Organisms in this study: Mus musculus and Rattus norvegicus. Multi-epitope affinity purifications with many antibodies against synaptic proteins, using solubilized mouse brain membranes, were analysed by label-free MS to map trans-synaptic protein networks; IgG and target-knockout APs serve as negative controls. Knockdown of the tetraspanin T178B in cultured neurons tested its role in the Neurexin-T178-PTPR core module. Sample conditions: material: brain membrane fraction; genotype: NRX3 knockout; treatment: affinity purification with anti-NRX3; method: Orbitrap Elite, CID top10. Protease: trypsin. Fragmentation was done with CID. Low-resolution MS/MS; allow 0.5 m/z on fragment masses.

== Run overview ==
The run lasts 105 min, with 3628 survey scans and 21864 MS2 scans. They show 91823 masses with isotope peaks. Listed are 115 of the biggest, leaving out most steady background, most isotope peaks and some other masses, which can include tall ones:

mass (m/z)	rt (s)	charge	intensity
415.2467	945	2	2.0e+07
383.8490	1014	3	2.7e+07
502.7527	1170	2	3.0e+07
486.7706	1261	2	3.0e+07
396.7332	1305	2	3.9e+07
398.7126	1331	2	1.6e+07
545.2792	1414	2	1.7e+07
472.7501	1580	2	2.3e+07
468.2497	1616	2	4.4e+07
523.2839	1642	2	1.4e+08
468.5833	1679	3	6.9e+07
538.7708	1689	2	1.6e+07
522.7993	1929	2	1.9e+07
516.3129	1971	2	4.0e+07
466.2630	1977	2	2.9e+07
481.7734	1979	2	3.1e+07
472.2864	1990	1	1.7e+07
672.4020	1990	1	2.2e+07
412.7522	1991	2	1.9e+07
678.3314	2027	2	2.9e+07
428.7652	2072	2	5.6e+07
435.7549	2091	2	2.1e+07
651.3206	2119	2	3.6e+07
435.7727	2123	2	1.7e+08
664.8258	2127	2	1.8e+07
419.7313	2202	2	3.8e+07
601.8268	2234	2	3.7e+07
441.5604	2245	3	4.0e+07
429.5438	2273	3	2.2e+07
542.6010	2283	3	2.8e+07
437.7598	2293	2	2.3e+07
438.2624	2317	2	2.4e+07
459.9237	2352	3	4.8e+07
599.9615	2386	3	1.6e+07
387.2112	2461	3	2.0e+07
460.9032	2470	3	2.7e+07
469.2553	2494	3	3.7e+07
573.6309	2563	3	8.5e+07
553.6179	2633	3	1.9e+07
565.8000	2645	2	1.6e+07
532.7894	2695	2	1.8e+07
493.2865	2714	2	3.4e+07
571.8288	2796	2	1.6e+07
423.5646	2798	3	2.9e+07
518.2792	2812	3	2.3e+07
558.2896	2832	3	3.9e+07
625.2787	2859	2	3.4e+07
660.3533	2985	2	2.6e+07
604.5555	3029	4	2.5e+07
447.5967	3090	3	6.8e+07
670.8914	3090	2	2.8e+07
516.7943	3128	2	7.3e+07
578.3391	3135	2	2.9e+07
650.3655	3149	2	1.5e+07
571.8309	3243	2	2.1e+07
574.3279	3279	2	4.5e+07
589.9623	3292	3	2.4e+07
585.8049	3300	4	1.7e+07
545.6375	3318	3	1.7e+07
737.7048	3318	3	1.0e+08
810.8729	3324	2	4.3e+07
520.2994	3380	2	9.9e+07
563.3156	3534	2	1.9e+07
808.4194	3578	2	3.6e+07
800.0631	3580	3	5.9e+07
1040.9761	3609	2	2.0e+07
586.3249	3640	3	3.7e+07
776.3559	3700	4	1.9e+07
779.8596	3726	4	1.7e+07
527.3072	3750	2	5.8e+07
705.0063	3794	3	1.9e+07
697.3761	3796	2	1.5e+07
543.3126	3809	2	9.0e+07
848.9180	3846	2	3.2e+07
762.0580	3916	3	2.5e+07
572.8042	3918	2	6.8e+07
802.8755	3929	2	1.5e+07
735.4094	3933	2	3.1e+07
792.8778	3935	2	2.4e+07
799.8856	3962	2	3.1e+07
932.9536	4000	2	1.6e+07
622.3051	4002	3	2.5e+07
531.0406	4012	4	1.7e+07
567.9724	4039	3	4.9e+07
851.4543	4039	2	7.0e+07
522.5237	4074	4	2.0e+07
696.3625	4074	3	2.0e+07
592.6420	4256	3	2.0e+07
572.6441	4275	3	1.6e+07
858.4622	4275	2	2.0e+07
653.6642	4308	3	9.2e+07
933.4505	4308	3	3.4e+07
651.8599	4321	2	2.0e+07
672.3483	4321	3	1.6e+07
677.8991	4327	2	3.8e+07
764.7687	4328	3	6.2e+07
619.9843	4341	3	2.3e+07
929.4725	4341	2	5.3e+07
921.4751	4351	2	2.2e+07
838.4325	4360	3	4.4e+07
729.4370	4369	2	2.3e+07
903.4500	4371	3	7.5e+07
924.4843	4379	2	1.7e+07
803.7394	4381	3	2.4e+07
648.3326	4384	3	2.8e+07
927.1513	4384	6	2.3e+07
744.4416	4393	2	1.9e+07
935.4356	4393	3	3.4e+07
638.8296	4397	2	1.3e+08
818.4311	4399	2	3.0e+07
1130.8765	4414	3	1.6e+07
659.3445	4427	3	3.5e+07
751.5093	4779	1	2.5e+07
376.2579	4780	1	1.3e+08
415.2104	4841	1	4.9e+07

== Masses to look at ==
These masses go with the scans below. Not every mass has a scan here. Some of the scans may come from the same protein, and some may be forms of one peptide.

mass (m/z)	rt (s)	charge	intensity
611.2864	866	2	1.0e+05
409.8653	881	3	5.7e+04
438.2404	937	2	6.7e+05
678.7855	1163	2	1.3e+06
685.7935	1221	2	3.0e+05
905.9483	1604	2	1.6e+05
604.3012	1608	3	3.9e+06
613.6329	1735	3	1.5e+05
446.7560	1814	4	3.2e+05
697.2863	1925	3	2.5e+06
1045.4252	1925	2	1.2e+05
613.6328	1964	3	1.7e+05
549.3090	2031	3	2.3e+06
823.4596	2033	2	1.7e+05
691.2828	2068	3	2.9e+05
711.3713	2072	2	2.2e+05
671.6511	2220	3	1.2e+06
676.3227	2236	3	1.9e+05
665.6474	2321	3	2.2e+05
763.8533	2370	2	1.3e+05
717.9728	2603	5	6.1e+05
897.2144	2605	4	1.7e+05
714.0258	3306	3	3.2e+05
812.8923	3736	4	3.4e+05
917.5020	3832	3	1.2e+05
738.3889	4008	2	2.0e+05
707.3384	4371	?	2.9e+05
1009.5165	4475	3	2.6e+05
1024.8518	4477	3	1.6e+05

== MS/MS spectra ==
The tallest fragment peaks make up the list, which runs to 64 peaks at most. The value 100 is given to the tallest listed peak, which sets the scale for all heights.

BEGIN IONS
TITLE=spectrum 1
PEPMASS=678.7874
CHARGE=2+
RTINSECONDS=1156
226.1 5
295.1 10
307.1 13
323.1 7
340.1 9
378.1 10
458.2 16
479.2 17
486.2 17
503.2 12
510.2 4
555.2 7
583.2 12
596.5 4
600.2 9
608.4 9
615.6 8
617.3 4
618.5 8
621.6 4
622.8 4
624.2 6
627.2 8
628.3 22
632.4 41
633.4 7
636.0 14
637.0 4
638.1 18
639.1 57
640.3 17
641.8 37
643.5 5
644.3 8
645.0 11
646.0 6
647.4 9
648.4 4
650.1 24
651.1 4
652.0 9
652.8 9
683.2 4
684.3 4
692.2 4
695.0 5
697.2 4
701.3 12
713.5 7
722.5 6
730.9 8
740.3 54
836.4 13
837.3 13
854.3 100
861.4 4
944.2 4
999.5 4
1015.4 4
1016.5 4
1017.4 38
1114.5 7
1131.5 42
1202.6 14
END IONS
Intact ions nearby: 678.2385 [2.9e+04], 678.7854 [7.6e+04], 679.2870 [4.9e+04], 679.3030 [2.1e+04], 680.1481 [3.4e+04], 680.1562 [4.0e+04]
Proposed sequence: GPANYNTC[Carbamidomethyl]TAC[Carbamidomethyl]K
Posterior probability: 0.99
Matched peaks: 854.3 y(7) | 639.1 y(5) | 740.3 y(6) | 1131.5 y(9) | 1017.4 y(8) | 486.2 b(5)-17 | 479.2 y(4) | 1202.6 y(10) | 307.1 y(2) | 836.4 y(7)-18 | 701.3 b(7)-17 | 503.2 b(5) | 378.1 y(3) | 340.1 b(4) | 600.2 b(6)-17 | 1114.5 y(9)-17 | 323.1 b(4)-17 | 226.1 b(3) | 617.3 b(6) | 999.5 y(8)-18 | 861.4 b(8)-17

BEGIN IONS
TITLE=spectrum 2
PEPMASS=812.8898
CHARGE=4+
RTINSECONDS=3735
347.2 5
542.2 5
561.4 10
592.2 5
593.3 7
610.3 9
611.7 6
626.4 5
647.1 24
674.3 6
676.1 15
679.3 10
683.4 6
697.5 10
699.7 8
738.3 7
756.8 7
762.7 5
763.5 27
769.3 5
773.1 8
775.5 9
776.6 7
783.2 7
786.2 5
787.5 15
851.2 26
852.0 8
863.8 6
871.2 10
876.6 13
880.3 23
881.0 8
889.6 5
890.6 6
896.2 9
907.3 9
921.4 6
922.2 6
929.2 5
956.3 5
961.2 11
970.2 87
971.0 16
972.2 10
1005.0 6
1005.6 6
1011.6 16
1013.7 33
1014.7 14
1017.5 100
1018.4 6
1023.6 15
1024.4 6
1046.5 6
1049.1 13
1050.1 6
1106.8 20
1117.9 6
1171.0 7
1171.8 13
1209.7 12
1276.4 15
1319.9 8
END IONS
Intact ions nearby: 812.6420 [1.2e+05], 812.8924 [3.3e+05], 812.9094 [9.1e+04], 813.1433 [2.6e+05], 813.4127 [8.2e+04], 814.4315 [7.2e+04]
Proposed sequence: TPPSNLSPIEDASPTEELRQAAEMEELHR at M+1
Posterior probability: 0.30
Alternatives: TPPSNLSPIEDASPTEELRQ[Deamidated]AAEMEELHR - 0.20
Matched peaks for the leading candidate: 1017.5 y(27)^3 | 970.2 y(16)^2 | 1013.7 y(17)^2 | 851.2 y(22)^3 | 647.1 y(16)^3 | 880.3 y(23)^3 | 1106.8 y(19)^2 | 676.1 y(17)^3 | 1276.4 y(22)^2 | 1049.1 y(18)^2 | 961.2 y(16)-18^2 | 679.3 b(7)-18 | 697.5 b(7) | 871.2 y(14)^2 | 610.3 b(6) | 907.3 b(9) | 1319.9 y(23)^2 | 1171.0 y(20)^2 | 593.3 b(6)-17 | 921.4 y(15)^2 | 683.4 y(5) | 889.6 b(9)-18

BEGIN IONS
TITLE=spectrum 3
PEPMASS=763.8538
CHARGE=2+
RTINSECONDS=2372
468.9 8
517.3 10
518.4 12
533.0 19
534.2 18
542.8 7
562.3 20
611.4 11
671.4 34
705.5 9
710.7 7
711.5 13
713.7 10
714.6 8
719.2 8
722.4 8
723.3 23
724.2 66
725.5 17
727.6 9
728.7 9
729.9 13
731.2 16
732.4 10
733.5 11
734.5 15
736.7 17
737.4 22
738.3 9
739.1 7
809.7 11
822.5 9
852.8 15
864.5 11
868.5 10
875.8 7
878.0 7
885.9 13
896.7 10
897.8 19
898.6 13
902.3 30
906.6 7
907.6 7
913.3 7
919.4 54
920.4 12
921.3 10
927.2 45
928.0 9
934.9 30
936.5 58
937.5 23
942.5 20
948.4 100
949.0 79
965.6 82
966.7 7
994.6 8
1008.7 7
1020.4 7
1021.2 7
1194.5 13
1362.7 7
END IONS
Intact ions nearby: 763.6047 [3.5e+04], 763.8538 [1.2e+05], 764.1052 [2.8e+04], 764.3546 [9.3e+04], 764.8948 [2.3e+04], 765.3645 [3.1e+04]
Proposed sequence: [Gln->pyro-Glu]-QQANHPYWADSVK
Posterior probability: 0.90
Matched peaks: 965.6 y(8) | 562.3 b(5) | 534.2 a(5) | 1194.5 b(10) | 868.5 y(7) | 705.5 y(6) | 822.5 b(7) | 1008.7 b(8) | 1362.7 b(12)-18 | 542.8 y(9)-18^2 | 966.7 y(8) isotope

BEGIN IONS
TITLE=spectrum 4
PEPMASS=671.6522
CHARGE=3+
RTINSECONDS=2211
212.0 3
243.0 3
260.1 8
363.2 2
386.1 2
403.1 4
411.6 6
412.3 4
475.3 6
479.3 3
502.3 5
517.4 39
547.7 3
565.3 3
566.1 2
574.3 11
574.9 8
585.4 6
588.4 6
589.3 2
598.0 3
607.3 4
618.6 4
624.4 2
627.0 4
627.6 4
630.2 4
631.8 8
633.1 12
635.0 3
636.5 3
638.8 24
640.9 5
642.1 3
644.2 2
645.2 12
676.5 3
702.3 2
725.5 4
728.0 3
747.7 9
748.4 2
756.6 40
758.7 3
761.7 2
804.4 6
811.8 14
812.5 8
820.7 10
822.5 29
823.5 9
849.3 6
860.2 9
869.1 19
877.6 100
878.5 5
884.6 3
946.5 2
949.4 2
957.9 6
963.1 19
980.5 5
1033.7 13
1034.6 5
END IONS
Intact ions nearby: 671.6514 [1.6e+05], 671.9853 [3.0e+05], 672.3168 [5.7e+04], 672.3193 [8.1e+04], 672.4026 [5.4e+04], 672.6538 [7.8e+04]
Proposed sequence: VC[Carbamidomethyl]NQC[Carbamidomethyl]GFNPNPHLTQVK
Posterior probability: 0.99
Matched peaks: 877.6 y(15)^2 | 756.6 y(13)^2 | 517.4 y(9)^2 | 822.5 y(7) | 638.8 y(16)^3 or y(11)-18^2 | 1033.7 y(9) | 645.2 b(5)-17 or b(11)^2 | 574.3 y(10)^2 | 820.7 y(14)^2 or b(14)^2 | 823.5 y(7) isotope | 260.1 b(2) | 849.3 b(7)-17 | 475.3 y(4) | 588.4 y(5) | 980.5 b(8) | 1034.6 y(9) isotope | 502.3 b(4) | 725.5 y(6) | 676.5 y(12)^2 | 644.2 b(5)-18 | 589.3 y(5) isotope

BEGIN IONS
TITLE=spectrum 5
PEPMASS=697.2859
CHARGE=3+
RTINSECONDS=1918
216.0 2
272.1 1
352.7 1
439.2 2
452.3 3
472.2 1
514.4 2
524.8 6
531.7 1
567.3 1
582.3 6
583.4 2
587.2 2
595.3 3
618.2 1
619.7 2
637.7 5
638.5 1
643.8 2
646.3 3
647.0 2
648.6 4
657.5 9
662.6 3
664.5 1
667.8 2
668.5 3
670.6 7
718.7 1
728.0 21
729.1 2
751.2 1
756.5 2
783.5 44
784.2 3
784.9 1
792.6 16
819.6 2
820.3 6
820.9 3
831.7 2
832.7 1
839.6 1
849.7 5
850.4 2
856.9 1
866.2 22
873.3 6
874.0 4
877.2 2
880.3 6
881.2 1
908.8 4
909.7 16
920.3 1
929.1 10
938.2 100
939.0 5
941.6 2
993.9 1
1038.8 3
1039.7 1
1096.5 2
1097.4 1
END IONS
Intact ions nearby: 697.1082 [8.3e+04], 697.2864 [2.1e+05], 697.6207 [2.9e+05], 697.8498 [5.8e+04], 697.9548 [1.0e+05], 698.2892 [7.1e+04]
Proposed sequence: SQGSFEYQDTQDHDYGGR
Posterior probability: 0.99
Matched peaks: 938.2 y(16)^2 | 783.5 y(13)-18^2 | 866.2 y(14)^2 | 728.0 y(12)^2 | 792.6 y(13)^2 | 909.7 y(15)^2 | 929.1 y(16)-18^2 | 524.8 y(9)^2 | 582.3 y(10)^2 | 646.3 y(11)^2 | 452.3 y(4) | 216.0 b(2)

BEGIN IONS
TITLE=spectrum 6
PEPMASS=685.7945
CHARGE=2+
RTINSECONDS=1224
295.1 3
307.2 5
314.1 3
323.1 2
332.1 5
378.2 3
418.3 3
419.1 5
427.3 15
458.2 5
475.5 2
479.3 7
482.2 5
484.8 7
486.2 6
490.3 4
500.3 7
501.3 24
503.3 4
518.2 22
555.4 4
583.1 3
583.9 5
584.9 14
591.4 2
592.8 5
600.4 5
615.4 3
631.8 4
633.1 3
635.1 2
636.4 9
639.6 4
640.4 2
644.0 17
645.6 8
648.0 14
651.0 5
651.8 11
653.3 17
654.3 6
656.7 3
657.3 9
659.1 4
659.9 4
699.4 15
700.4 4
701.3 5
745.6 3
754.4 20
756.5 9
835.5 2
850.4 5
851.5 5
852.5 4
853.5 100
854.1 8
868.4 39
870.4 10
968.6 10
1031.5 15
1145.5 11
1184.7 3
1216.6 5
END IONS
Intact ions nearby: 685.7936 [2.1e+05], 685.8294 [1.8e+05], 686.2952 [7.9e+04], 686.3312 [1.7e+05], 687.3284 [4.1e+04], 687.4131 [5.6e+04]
Relative to scan 1, the neutral mass is about 14.01 Da heavier. Recurring here: scan 1's b(5), y(2), y(3) and y(4). Shifted by that mass: that scan's y(5) to 653.3, y(6) to 754.4, y(7) to 868.4, y(8) to 1031.5, y(9) to 1145.5.
Proposed sequence: GPANYNTC[Propionamide]TAC[Carbamidomethyl]K
Posterior probability: 0.90
Matched peaks: 868.4 y(7) | 754.4 y(6) | 653.3 y(5) | 1031.5 y(8) | 1145.5 y(9) | 636.4 y(5)-17 | 657.3 y(11)^2 | 479.3 y(4) | 654.3 y(5) isotope | 486.2 b(5)-17 | 1216.6 y(10) | 701.3 b(7)-17 | 851.5 y(7)-17 | 850.4 y(7)-18 | 307.2 y(2) | 503.3 b(5) | 378.2 y(3) | 323.1 b(4)-17

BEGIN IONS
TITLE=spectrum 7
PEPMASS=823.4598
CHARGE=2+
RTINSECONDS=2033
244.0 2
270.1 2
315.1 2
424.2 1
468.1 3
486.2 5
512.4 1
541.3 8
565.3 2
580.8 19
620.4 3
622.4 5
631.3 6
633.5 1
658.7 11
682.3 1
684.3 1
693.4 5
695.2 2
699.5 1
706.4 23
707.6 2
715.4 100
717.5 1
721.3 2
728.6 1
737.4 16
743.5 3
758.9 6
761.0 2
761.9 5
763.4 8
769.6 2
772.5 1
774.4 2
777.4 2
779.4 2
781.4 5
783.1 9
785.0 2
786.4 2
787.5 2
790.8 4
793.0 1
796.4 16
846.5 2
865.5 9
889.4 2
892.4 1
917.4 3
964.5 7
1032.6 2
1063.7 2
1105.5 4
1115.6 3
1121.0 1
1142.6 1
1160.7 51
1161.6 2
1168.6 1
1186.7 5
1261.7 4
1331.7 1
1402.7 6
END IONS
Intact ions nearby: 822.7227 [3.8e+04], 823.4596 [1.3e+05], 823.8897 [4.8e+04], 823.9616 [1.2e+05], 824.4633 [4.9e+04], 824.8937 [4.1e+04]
Proposed sequence: TDPATPVVKPVPEAPK
Posterior probability: 0.99
Matched peaks: 715.4 y(14)^2 | 1160.7 y(11) | 706.4 y(14)-18^2 | 580.8 y(11)^2 | 737.4 y(7) | 865.5 y(8) | 541.3 y(5) | 763.4 b(8)-18 | 964.5 y(9) | 631.3 y(12)^2 | 1402.7 b(14) | 486.2 b(5) | 781.4 b(8) | 1261.7 y(12) | 1105.5 b(11) | 468.1 b(5)-18 | 565.3 b(6)-18 | 315.1 y(3) | 1063.7 y(10) | 1161.6 y(11) isotope | 1331.7 b(13)

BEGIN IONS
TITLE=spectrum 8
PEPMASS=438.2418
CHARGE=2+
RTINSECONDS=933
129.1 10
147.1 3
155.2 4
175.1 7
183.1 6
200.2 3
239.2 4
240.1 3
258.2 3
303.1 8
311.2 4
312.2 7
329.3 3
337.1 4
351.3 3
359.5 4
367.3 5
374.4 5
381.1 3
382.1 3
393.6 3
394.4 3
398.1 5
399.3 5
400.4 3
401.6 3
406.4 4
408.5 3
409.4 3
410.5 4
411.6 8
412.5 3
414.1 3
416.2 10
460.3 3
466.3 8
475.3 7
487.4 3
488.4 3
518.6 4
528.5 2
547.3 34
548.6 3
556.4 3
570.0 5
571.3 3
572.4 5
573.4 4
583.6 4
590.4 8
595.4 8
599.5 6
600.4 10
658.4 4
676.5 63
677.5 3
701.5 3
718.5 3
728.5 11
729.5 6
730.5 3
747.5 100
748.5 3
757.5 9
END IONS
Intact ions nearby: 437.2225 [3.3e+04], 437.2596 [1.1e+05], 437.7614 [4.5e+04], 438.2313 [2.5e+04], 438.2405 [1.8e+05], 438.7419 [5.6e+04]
Proposed sequence: KAEMLQR
Posterior probability: 0.99
Matched peaks: 747.5 y(6) | 676.5 y(5) | 547.3 y(4) | 416.2 y(3) | 303.1 y(2) | 175.1 y(1) | 312.2 b(3)-17 | 183.1 b(2)-17 | 311.2 b(3)-18 | 658.4 y(5)-18 | 748.5 y(6) isotope | 329.3 b(3) | 200.2 b(2) | 460.3 b(4) | 556.4 b(5)-17 | 701.5 b(6) | 677.5 y(5) isotope

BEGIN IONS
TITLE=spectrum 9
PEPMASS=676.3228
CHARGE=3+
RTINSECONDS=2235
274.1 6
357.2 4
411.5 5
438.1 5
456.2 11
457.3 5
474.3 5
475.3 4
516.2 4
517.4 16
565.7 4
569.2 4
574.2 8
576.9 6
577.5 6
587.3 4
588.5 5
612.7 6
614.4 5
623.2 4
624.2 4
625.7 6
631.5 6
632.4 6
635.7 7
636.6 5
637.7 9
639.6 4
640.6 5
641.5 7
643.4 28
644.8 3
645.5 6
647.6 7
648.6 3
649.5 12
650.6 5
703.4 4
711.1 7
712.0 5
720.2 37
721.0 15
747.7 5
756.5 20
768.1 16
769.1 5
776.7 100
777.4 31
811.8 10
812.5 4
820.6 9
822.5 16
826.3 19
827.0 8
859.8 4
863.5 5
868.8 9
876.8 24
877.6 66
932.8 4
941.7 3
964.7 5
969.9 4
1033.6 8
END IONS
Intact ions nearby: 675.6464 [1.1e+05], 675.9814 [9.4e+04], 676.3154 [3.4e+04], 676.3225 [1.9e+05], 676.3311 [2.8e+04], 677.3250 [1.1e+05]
Against scan 4, the neutral mass is about 14.01 Da heavier. Recurring here: scan 4's y(5), y(7), y(9), y(9)^2, y(10)^2, y(13)^2 and y(15)^2. Moved by the same mass: that scan's b(2) to 274.1, b(4) to 516.2.
Proposed sequence: VC[Propionamide]NQC[Carbamidomethyl]GFNPNPHLTQVK
Posterior probability: 0.90
Matched peaks: 776.7 b(13)^2 | 877.6 y(15)^2 | 720.2 b(12)^2 | 756.5 y(13)^2 | 822.5 y(7) | 517.4 y(9)^2 | 768.1 b(13)-18^2 | 820.6 y(14)^2 | 574.2 y(10)^2 | 1033.6 y(9) | 274.1 b(2) | 588.5 y(5) | 964.7 y(16)^2 | 357.2 y(3)-17 | 516.2 b(4)

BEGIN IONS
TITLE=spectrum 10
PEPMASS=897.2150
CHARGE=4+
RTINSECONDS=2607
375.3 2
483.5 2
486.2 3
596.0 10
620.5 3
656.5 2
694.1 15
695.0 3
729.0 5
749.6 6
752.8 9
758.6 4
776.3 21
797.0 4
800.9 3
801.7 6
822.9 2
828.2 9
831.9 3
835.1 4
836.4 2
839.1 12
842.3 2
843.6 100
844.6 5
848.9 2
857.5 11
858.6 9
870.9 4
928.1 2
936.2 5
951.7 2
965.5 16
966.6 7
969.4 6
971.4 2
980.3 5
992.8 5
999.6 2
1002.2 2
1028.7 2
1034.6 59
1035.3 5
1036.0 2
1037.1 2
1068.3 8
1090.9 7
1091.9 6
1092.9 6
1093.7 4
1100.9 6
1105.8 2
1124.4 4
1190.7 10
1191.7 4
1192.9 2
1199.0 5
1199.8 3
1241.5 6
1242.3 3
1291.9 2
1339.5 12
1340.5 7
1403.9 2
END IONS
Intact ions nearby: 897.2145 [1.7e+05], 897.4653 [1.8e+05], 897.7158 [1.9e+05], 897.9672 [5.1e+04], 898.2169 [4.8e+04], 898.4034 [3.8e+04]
Proposed sequence: TDPATPVVKPVPEAPKGGEAEEPVPKPYSQDLSR
Posterior probability: 0.99
Matched peaks: 1034.6 y(29)^3 | 965.5 y(8) | 694.1 y(12)^2 | 1339.5 y(25)^2 | 596.0 y(10)^2 | 1190.7 y(10) | 828.2 y(23)^3 | 752.8 y(21)^3 | 1068.3 y(30)^3 | 966.6 y(8) isotope | 1191.7 y(10) isotope | 486.2 b(5) | 822.9 y(14)^2 | 375.3 y(3)

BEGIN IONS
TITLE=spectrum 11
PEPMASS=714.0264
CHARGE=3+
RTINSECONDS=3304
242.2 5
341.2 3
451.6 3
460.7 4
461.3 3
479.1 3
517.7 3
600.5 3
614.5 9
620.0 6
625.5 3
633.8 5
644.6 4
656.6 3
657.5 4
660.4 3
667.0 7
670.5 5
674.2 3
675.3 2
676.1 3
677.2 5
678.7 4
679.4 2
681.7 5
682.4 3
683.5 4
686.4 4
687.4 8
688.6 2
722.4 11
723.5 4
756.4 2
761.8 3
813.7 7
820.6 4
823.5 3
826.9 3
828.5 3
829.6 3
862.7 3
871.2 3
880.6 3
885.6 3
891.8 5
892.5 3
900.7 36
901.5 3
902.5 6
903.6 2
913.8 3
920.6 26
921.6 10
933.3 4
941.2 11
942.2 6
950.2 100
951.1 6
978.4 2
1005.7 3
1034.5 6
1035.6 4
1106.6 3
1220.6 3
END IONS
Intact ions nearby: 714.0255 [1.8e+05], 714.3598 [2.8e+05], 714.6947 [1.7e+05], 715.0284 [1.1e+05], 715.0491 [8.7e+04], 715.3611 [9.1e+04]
Proposed sequence: LQVC[Carbamidomethyl]NLC[Propionamide]GFNPTPHLVEK
Posterior probability: 0.65
Matched peaks: 950.2 y(16)^2 | 900.7 y(15)^2 | 920.6 y(8) | 722.4 y(6) | 941.2 y(16)-18^2 | 921.6 y(8) isotope | 620.0 y(11)^2 | 902.5 b(7) | 242.2 b(2) | 820.6 y(14)^2 | 723.5 y(6) isotope | 826.9 b(14)^2 | 625.5 y(5) | 341.2 b(3) | 823.5 y(7) | 1106.6 b(9) | 1220.6 b(10)

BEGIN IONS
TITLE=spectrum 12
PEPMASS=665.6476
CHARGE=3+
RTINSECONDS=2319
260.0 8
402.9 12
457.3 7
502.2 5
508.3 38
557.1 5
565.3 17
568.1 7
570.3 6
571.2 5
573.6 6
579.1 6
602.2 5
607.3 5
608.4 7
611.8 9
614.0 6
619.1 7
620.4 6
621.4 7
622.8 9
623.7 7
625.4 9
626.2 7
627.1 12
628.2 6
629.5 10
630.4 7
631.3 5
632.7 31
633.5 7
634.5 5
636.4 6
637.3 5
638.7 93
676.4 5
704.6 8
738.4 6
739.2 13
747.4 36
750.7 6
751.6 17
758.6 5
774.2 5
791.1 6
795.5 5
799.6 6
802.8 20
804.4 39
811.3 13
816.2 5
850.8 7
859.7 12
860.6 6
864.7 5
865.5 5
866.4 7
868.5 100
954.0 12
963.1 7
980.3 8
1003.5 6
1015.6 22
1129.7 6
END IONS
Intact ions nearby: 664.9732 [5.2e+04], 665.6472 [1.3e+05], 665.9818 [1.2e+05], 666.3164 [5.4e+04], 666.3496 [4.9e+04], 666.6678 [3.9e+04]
Relative to scan 4, the neutral mass is about 18.01 Da lighter. Shared peaks include scan 4's b(2), b(4) and b(8). Shifted by that mass, divided by the ion's charge: scan 4's y(4) to 457.3, y(5) to 570.3, y(7) to 804.4, y(9) to 1015.6, y(9)^2 to 508.3.
Proposed sequence: VC[Carbamidomethyl]NQC[Carbamidomethyl]GFNPNPHLT[Dehydrated]QVK
Posterior probability: 0.85
Matched peaks: 868.5 y(15)^2 | 638.7 y(11)^2 | 804.4 y(7) | 508.3 y(9)^2 | 747.4 y(13)^2 | 632.7 y(16)^3 | 1015.6 y(9) | 565.3 y(10)^2 | 811.3 b(14)^2 or y(14)^2 | 859.7 y(15)-18^2 or y(15)-17^2 | 402.9 y(7)^2 | 980.3 b(8) | 260.0 b(2) | 457.3 y(4) | 1129.7 y(10) | 570.3 y(5) | 502.2 b(4)

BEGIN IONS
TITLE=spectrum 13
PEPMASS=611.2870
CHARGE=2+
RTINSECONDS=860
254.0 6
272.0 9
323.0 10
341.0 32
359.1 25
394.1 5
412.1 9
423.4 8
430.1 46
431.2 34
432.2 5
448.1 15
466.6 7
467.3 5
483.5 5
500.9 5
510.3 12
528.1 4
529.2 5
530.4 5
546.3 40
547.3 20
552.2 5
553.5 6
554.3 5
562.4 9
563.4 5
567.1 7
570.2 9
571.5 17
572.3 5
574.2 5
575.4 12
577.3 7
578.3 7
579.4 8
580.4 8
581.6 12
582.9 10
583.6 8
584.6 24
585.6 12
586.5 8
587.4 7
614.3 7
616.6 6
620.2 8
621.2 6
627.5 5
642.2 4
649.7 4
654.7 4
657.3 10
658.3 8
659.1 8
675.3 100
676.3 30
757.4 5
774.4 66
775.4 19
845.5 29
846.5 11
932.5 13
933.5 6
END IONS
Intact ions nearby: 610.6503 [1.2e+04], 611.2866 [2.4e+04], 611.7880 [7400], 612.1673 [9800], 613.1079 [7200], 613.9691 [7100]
Proposed sequence: [Formyl]-SSSSAVEDQKR
Posterior probability: 0.75
Alternatives: S[Formyl]SSSAVEDQKR - 0.10
The doubt is over which residue is modified.
Matched peaks for the leading candidate: 675.3 y(5) | 774.4 y(6) | 430.1 b(5)-18 | 546.3 y(4) | 845.5 y(7) | 359.1 b(4)-18 | 775.4 y(6) isotope | 448.1 b(5) | 932.5 y(8) | 510.3 y(9)^2 | 846.5 y(7) isotope | 657.3 y(5)-18 | 272.0 b(3)-18 | 423.4 y(7)^2 | 933.5 y(8) isotope | 757.4 y(6)-17

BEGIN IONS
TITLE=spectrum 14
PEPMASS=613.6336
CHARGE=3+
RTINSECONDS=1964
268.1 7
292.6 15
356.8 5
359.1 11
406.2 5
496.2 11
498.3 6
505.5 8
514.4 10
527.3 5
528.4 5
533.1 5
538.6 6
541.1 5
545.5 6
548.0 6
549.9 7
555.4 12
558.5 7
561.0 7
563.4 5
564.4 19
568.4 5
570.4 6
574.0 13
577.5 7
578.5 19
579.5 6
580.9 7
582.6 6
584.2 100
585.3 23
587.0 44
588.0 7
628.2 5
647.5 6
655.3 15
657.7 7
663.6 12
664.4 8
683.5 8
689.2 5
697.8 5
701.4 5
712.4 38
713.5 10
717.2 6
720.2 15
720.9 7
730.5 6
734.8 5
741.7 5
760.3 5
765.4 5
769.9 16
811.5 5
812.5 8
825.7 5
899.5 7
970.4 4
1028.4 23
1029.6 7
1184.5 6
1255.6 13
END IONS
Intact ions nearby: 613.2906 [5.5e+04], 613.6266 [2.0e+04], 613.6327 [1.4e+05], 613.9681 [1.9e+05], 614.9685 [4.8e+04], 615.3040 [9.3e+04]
Proposed sequence: [Formyl]-EKPLSGGDSEVGAPQPSR
Posterior probability: 0.65
Alternatives: EKPLSGGDS[Formyl]EVGAPQPSR - 0.05; EK[Formyl]PLSGGDSEVGAPQPSR - 0.05; EKPLS[Formyl]GGDSEVGAPQPSR - 0.05
The doubt is over which residue is modified.
Matched peaks for the leading candidate: 584.2 y(5) | 712.4 y(7) | 1028.4 b(10) | 585.3 y(5) isotope | 564.4 b(11)^2 | 655.3 y(6) | 292.6 y(5)^2 or b(5)^2 | 720.2 y(15)-18^2 or y(15)-17^2 | 1255.6 b(13) | 663.6 y(14)-18^2 | 496.2 b(4) | 359.1 y(3) | 713.5 y(7) isotope | 514.4 y(10)^2 | 812.5 b(8) | 899.5 b(9) | 1029.6 b(10) isotope | 268.1 b(2)-18 | 1184.5 b(12) | 811.5 y(8)

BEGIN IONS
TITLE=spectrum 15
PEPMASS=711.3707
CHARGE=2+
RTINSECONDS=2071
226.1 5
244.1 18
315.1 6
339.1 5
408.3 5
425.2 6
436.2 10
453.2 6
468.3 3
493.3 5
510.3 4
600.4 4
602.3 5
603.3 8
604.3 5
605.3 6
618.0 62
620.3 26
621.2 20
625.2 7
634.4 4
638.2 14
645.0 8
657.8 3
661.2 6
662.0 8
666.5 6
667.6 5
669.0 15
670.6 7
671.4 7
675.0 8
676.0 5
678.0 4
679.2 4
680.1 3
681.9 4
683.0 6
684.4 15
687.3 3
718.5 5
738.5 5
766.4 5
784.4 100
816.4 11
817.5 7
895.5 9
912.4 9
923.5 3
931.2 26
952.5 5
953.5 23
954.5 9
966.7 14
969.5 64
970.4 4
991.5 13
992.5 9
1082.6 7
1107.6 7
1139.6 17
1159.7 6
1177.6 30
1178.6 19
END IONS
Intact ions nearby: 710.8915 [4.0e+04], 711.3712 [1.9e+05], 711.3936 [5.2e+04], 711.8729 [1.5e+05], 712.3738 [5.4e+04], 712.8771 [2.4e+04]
Proposed sequence: no peptide assigned

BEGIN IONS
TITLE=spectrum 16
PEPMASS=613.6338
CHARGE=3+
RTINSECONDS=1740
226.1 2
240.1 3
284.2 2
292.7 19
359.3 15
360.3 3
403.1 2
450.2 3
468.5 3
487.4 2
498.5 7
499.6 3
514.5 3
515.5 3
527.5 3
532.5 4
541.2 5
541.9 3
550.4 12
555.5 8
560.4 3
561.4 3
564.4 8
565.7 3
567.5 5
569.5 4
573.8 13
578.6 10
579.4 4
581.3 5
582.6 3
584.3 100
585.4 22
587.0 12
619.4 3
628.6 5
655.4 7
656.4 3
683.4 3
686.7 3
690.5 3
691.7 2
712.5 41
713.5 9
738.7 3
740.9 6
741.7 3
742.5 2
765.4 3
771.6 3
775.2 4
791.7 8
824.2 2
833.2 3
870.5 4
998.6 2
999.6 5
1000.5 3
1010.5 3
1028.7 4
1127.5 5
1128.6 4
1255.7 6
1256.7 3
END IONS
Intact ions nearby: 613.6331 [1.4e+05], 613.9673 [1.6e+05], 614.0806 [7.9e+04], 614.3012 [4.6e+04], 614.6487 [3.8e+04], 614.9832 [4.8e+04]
Proposed sequence: EKPLSGGDS[Formyl]EVGAPQPSR
Posterior probability: 0.55
Alternatives: EKPLS[Formyl]GGDSEVGAPQPSR - 0.30
The doubt is over which residue is modified.
Matched peaks for the leading candidate: 584.3 y(5) | 712.5 y(7) | 585.4 y(5) isotope | 292.7 y(5)^2 | 359.3 y(3) | 713.5 y(7) isotope | 564.4 b(11)^2 | 791.7 y(16)^2 | 655.4 y(6) | 1255.7 b(13) | 1127.5 b(11) | 1128.6 b(11) isotope | 1028.7 b(10) | 468.5 b(4) | 1010.5 b(10)-18 | 656.4 y(6) isotope | 1256.7 b(13) isotope | 360.3 y(3) isotope | 487.4 y(4)

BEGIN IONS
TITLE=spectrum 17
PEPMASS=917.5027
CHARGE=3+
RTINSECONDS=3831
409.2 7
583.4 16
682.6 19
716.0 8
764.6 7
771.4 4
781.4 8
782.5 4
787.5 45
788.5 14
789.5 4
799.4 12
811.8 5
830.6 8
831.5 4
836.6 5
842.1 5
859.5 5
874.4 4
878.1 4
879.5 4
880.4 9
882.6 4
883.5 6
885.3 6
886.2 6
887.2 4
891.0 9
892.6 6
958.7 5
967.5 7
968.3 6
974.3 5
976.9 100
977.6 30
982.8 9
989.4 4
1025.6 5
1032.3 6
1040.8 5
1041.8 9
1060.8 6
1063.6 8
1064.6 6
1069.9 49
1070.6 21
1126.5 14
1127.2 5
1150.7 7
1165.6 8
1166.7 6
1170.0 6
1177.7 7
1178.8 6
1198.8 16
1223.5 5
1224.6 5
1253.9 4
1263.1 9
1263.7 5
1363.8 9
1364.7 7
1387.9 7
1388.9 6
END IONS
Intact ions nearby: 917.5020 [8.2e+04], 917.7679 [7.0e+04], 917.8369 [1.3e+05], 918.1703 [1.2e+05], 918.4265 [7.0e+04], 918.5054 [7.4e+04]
Proposed sequence: LLEGSLGEPAPLPLPT[Dehydrated]PQQPPAGVPHR
Posterior probability: 0.40
Matched peaks: 976.9 y(19)^2 | 1069.9 y(21)^2 | 787.5 y(15)^2 | 682.6 y(13)^2 | 1126.5 y(22)^2 | 799.4 b(8) | 1363.8 y(13) | 1263.1 y(25)^2 | 1165.6 y(11)-18 | 830.6 y(8) | 781.4 b(8)-18 | 1387.9 b(14) | 967.5 b(10) | 1177.7 b(12) | 409.2 y(3) | 1364.7 y(13) isotope | 1170.0 y(23)^2 | 892.6 y(17)^2 | 1178.8 b(12) isotope | 1388.9 b(14) isotope | 958.7 y(9) | 782.5 b(8)-18 isotope | 831.5 y(8) isotope

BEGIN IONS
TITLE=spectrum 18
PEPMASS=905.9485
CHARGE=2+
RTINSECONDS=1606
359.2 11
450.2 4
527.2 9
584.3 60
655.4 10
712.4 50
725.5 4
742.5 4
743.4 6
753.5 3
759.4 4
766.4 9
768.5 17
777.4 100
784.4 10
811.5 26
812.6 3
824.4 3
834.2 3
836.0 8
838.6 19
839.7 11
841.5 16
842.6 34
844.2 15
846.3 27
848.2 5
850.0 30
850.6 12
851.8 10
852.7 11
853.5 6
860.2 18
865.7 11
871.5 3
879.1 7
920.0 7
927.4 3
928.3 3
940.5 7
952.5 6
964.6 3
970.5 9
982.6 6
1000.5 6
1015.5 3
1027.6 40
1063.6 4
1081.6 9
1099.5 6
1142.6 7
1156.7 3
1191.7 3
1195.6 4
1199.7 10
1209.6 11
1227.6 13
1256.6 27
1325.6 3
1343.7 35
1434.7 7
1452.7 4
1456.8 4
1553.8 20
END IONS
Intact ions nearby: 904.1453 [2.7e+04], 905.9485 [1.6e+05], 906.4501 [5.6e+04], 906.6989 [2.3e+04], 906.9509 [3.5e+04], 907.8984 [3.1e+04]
Proposed sequence: EKPLSGGDSEVGAPQPSR
Posterior probability: 0.99
Matched peaks: 777.4 y(16)^2 | 584.3 y(5) | 712.4 y(7) | 1027.6 y(10) | 1343.7 y(14) | 1256.6 y(13) | 811.5 y(8) | 1553.8 y(16) | 768.5 y(16)-18^2 | 841.5 y(17)^2 | 1227.6 b(13) | 1209.6 b(13)-18 | 359.2 y(3) | 1199.7 y(12) | 784.4 b(8) | 655.4 y(6) | 766.4 b(8)-18 | 527.2 a(5) | 1081.6 b(11)-18 | 1142.6 y(11) | 1434.7 b(15)-18 | 940.5 y(9) | 1000.5 b(10) | 1099.5 b(11) | 982.6 b(10)-18 | 1452.7 b(15) | 450.2 b(4)-18 | 1456.8 y(15) | 871.5 b(9) | 812.6 y(8) isotope | 1156.7 b(12) | 1325.6 y(14)-18

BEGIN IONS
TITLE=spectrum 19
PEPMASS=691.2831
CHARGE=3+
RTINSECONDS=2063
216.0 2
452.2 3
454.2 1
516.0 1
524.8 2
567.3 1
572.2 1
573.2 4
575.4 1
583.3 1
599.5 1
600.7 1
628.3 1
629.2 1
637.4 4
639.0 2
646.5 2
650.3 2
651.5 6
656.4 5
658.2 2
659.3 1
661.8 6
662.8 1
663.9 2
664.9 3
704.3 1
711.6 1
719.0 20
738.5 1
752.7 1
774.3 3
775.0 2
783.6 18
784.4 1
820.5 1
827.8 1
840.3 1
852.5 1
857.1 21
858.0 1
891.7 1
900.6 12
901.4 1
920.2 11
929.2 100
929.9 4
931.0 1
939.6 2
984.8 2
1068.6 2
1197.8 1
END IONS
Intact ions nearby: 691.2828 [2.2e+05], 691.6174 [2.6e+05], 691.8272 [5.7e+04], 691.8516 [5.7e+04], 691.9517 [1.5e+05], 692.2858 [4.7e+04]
Proposed sequence: SQGSFEYQD[Dehydrated]TQDHDYGGR
Posterior probability: 0.50
Alternatives: SQGSFEYQDT[Dehydrated]QDHDYGGR - 0.35
The doubt is over which residue is modified.
Matched peaks for the leading candidate: 929.2 y(16)^2 | 857.1 y(14)^2 | 719.0 y(12)^2 | 783.6 y(13)^2 | 900.6 y(15)^2 | 920.2 y(16)-18^2 | 656.4 y(17)-18^3 | 637.4 y(11)^2 | 573.2 y(10)^2 | 452.2 y(4) | 774.3 y(13)-18^2 | 216.0 b(2)

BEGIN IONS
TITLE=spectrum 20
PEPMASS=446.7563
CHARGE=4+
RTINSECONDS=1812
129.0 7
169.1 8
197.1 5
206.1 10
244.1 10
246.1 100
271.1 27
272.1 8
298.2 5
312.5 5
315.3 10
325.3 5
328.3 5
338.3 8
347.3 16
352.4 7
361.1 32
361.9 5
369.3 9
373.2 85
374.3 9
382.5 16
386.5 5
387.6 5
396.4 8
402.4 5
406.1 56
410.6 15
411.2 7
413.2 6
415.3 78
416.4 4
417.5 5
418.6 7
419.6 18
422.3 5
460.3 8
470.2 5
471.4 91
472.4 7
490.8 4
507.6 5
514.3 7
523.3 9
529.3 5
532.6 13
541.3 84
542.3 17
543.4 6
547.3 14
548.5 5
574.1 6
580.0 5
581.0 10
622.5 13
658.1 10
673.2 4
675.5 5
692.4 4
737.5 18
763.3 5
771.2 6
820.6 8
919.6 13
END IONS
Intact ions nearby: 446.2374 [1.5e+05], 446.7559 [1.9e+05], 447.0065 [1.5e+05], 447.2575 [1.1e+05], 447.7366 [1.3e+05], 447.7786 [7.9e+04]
Relative to scan 7, the neutral mass is about 138.09 Da heavier. The peaks in common include that scan's y(3), y(7) and y(11)^2. Moved by the same mass: that scan's b(8) to 919.6 (b(9) here).
Proposed sequence: RTDPAT[Dehydrated]PVVKPVPEAPK
Posterior probability: 0.70
Alternatives: RT[Dehydrated]DPATPVVKPVPEAPK - 0.10; RTD[Dehydrated]PATPVVKPVPEAPK - 0.05
The doubt is over which residue is modified.
Matched peaks for the leading candidate: 471.4 y(14)^3 | 373.2 b(3) | 541.3 y(5) or b(5) | 415.3 y(12)^3 or b(12)^3 | 361.1 b(7)^2 | 271.1 b(5)^2 or y(5)^2 | 737.5 y(7) | 382.5 b(11)^3 | 410.6 b(8)^2 | 622.5 y(12)^2 or b(12)^2 | 919.6 b(9) | 532.6 y(10)^2 | 315.3 y(3) | 658.1 y(13)^2 | 244.1 y(2) | 581.0 y(11)^2 | 374.3 b(3) isotope | 523.3 b(5)-18 or y(5)-18 | 369.3 y(7)^2 | 820.6 b(8) | 460.3 b(9)^2 | 298.2 y(3)-17

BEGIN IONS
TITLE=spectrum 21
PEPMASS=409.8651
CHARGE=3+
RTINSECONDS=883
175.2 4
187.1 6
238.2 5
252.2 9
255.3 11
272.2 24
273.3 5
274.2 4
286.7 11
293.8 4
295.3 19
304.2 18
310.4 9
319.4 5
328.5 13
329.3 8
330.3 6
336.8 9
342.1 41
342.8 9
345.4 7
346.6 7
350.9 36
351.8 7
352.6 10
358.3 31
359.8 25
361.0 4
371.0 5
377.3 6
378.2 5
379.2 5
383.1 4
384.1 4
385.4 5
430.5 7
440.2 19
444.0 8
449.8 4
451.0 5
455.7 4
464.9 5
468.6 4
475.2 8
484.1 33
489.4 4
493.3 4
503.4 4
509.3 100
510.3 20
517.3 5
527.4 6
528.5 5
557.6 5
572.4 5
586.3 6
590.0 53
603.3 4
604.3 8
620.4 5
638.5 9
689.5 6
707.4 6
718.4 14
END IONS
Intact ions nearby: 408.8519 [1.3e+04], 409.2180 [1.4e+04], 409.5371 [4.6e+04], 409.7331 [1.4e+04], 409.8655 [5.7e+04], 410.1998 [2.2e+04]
Proposed sequence: unknown

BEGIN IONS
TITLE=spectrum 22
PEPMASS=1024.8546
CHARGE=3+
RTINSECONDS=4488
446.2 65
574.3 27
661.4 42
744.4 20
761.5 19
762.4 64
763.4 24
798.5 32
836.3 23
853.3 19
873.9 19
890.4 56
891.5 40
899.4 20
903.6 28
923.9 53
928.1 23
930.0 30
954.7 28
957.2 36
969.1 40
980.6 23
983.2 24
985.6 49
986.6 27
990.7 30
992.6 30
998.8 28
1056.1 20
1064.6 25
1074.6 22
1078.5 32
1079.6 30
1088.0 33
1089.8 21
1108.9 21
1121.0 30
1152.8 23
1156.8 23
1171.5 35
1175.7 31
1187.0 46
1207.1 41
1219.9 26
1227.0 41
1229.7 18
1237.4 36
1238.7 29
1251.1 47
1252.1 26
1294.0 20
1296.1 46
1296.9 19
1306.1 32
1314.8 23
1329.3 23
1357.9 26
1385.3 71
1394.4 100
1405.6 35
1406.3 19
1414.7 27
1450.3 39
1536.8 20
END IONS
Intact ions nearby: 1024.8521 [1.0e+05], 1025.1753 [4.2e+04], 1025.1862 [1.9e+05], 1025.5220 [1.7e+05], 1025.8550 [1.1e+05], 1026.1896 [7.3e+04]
Proposed sequence: [Formyl]-ASQPVAESTPAGLGAAVYEEILQTSQSIAR
Posterior probability: 0.35
Matched peaks: 446.2 y(4) | 762.4 y(7) | 890.4 y(8) | 661.4 y(6) | 1207.1 b(24)^2 | 891.5 y(8) isotope | 1088.0 y(21)^2 | 798.5 b(8) | 574.3 y(5) | 1414.7 b(28)^2 | 1357.9 b(27)^2 | 763.4 y(7) isotope | 899.4 b(9) | 744.4 y(7)-18

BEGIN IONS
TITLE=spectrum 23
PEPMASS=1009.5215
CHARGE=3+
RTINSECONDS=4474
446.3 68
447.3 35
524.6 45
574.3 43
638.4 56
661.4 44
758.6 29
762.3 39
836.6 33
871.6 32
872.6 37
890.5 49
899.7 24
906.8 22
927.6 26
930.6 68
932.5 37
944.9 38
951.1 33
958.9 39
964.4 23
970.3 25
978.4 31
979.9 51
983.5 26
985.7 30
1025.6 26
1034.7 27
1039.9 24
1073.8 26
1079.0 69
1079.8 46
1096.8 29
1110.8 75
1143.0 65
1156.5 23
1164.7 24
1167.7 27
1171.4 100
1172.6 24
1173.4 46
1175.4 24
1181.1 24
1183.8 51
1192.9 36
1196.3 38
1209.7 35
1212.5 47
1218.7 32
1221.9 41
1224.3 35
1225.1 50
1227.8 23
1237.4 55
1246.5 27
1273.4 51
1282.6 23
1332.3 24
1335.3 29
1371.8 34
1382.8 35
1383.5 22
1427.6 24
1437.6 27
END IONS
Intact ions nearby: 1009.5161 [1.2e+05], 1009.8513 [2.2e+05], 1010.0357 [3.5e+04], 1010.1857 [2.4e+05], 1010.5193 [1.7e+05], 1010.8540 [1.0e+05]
Proposed sequence: none found

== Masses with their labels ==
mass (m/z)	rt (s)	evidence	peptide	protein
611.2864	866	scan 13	[Formyl]-SSSSAVEDQKR (site uncertain)	Bsn
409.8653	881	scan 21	unassigned	-
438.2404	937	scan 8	KAEMLQR	Bsn
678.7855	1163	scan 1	GPANYNTC[Carbamidomethyl]TAC[Carbamidomethyl]K	Bsn
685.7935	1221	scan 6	GPANYNTC[Propionamide]TAC[Carbamidomethyl]K	Bsn
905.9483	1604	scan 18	EKPLSGGDSEVGAPQPSR	Bsn
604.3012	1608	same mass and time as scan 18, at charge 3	EKPLSGGDSEVGAPQPSR	Bsn
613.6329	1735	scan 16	EKPLSGGDS[Formyl]EVGAPQPSR (site uncertain)	Bsn
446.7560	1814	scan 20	RTDPAT[Dehydrated]PVVKPVPEAPK (site uncertain)	Bsn
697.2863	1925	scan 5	SQGSFEYQDTQDHDYGGR	Bsn
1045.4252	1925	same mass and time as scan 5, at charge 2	SQGSFEYQDTQDHDYGGR	Bsn
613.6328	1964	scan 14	[Formyl]-EKPLSGGDSEVGAPQPSR (uncertain)	Bsn, if the peptide is right
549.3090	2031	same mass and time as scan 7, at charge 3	TDPATPVVKPVPEAPK	Bsn
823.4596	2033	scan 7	TDPATPVVKPVPEAPK	Bsn
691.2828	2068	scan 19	SQGSFEYQD[Dehydrated]TQDHDYGGR (site uncertain)	Bsn
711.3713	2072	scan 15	unassigned	-
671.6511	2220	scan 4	VC[Carbamidomethyl]NQC[Carbamidomethyl]GFNPNPHLTQVK	Bsn
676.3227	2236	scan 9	VC[Propionamide]NQC[Carbamidomethyl]GFNPNPHLTQVK	Bsn
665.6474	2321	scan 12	VC[Carbamidomethyl]NQC[Carbamidomethyl]GFNPNPHLT[Dehydrated]QVK	Bsn
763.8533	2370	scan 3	[Gln->pyro-Glu]-QQANHPYWADSVK	Top3b
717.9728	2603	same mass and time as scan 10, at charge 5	TDPATPVVKPVPEAPKGGEAEEPVPKPYSQDLSR	Bsn
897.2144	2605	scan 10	TDPATPVVKPVPEAPKGGEAEEPVPKPYSQDLSR	Bsn
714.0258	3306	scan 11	LQVC[Carbamidomethyl]NLC[Propionamide]GFNPTPHLVEK (uncertain)	Bsn, if the peptide is right
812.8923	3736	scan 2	TPPSNLSPIEDASPTEELRQAAEMEELHR at M+1 (only a guess)	Bsn (or a close relative), if the peptide is right
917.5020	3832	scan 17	LLEGSLGEPAPLPLPT[Dehydrated]PQQPPAGVPHR (only a guess)	Bsn, if the peptide is right
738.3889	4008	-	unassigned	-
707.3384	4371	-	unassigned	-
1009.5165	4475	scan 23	unassigned	-
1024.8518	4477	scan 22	[Formyl]-ASQPVAESTPAGLGAAVYEEILQTSQSIAR (only a guess)	Bsn, if the peptide is right

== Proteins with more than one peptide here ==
- Scans 1, 4, 5, 6, 7, 8, 9, 10, 12, 13, 16, 18, 19 and 20: 9 peptides of Protein bassoon (Bsn, O88737, Mus musculus). These scans cover residues 194-210, 477-488, 654-688, 765-775, 1204-1210, 1233-1250 and 1456-1473 of its 3942 residues. Scans 2, 11, 14, 17 and 22 may belong here too.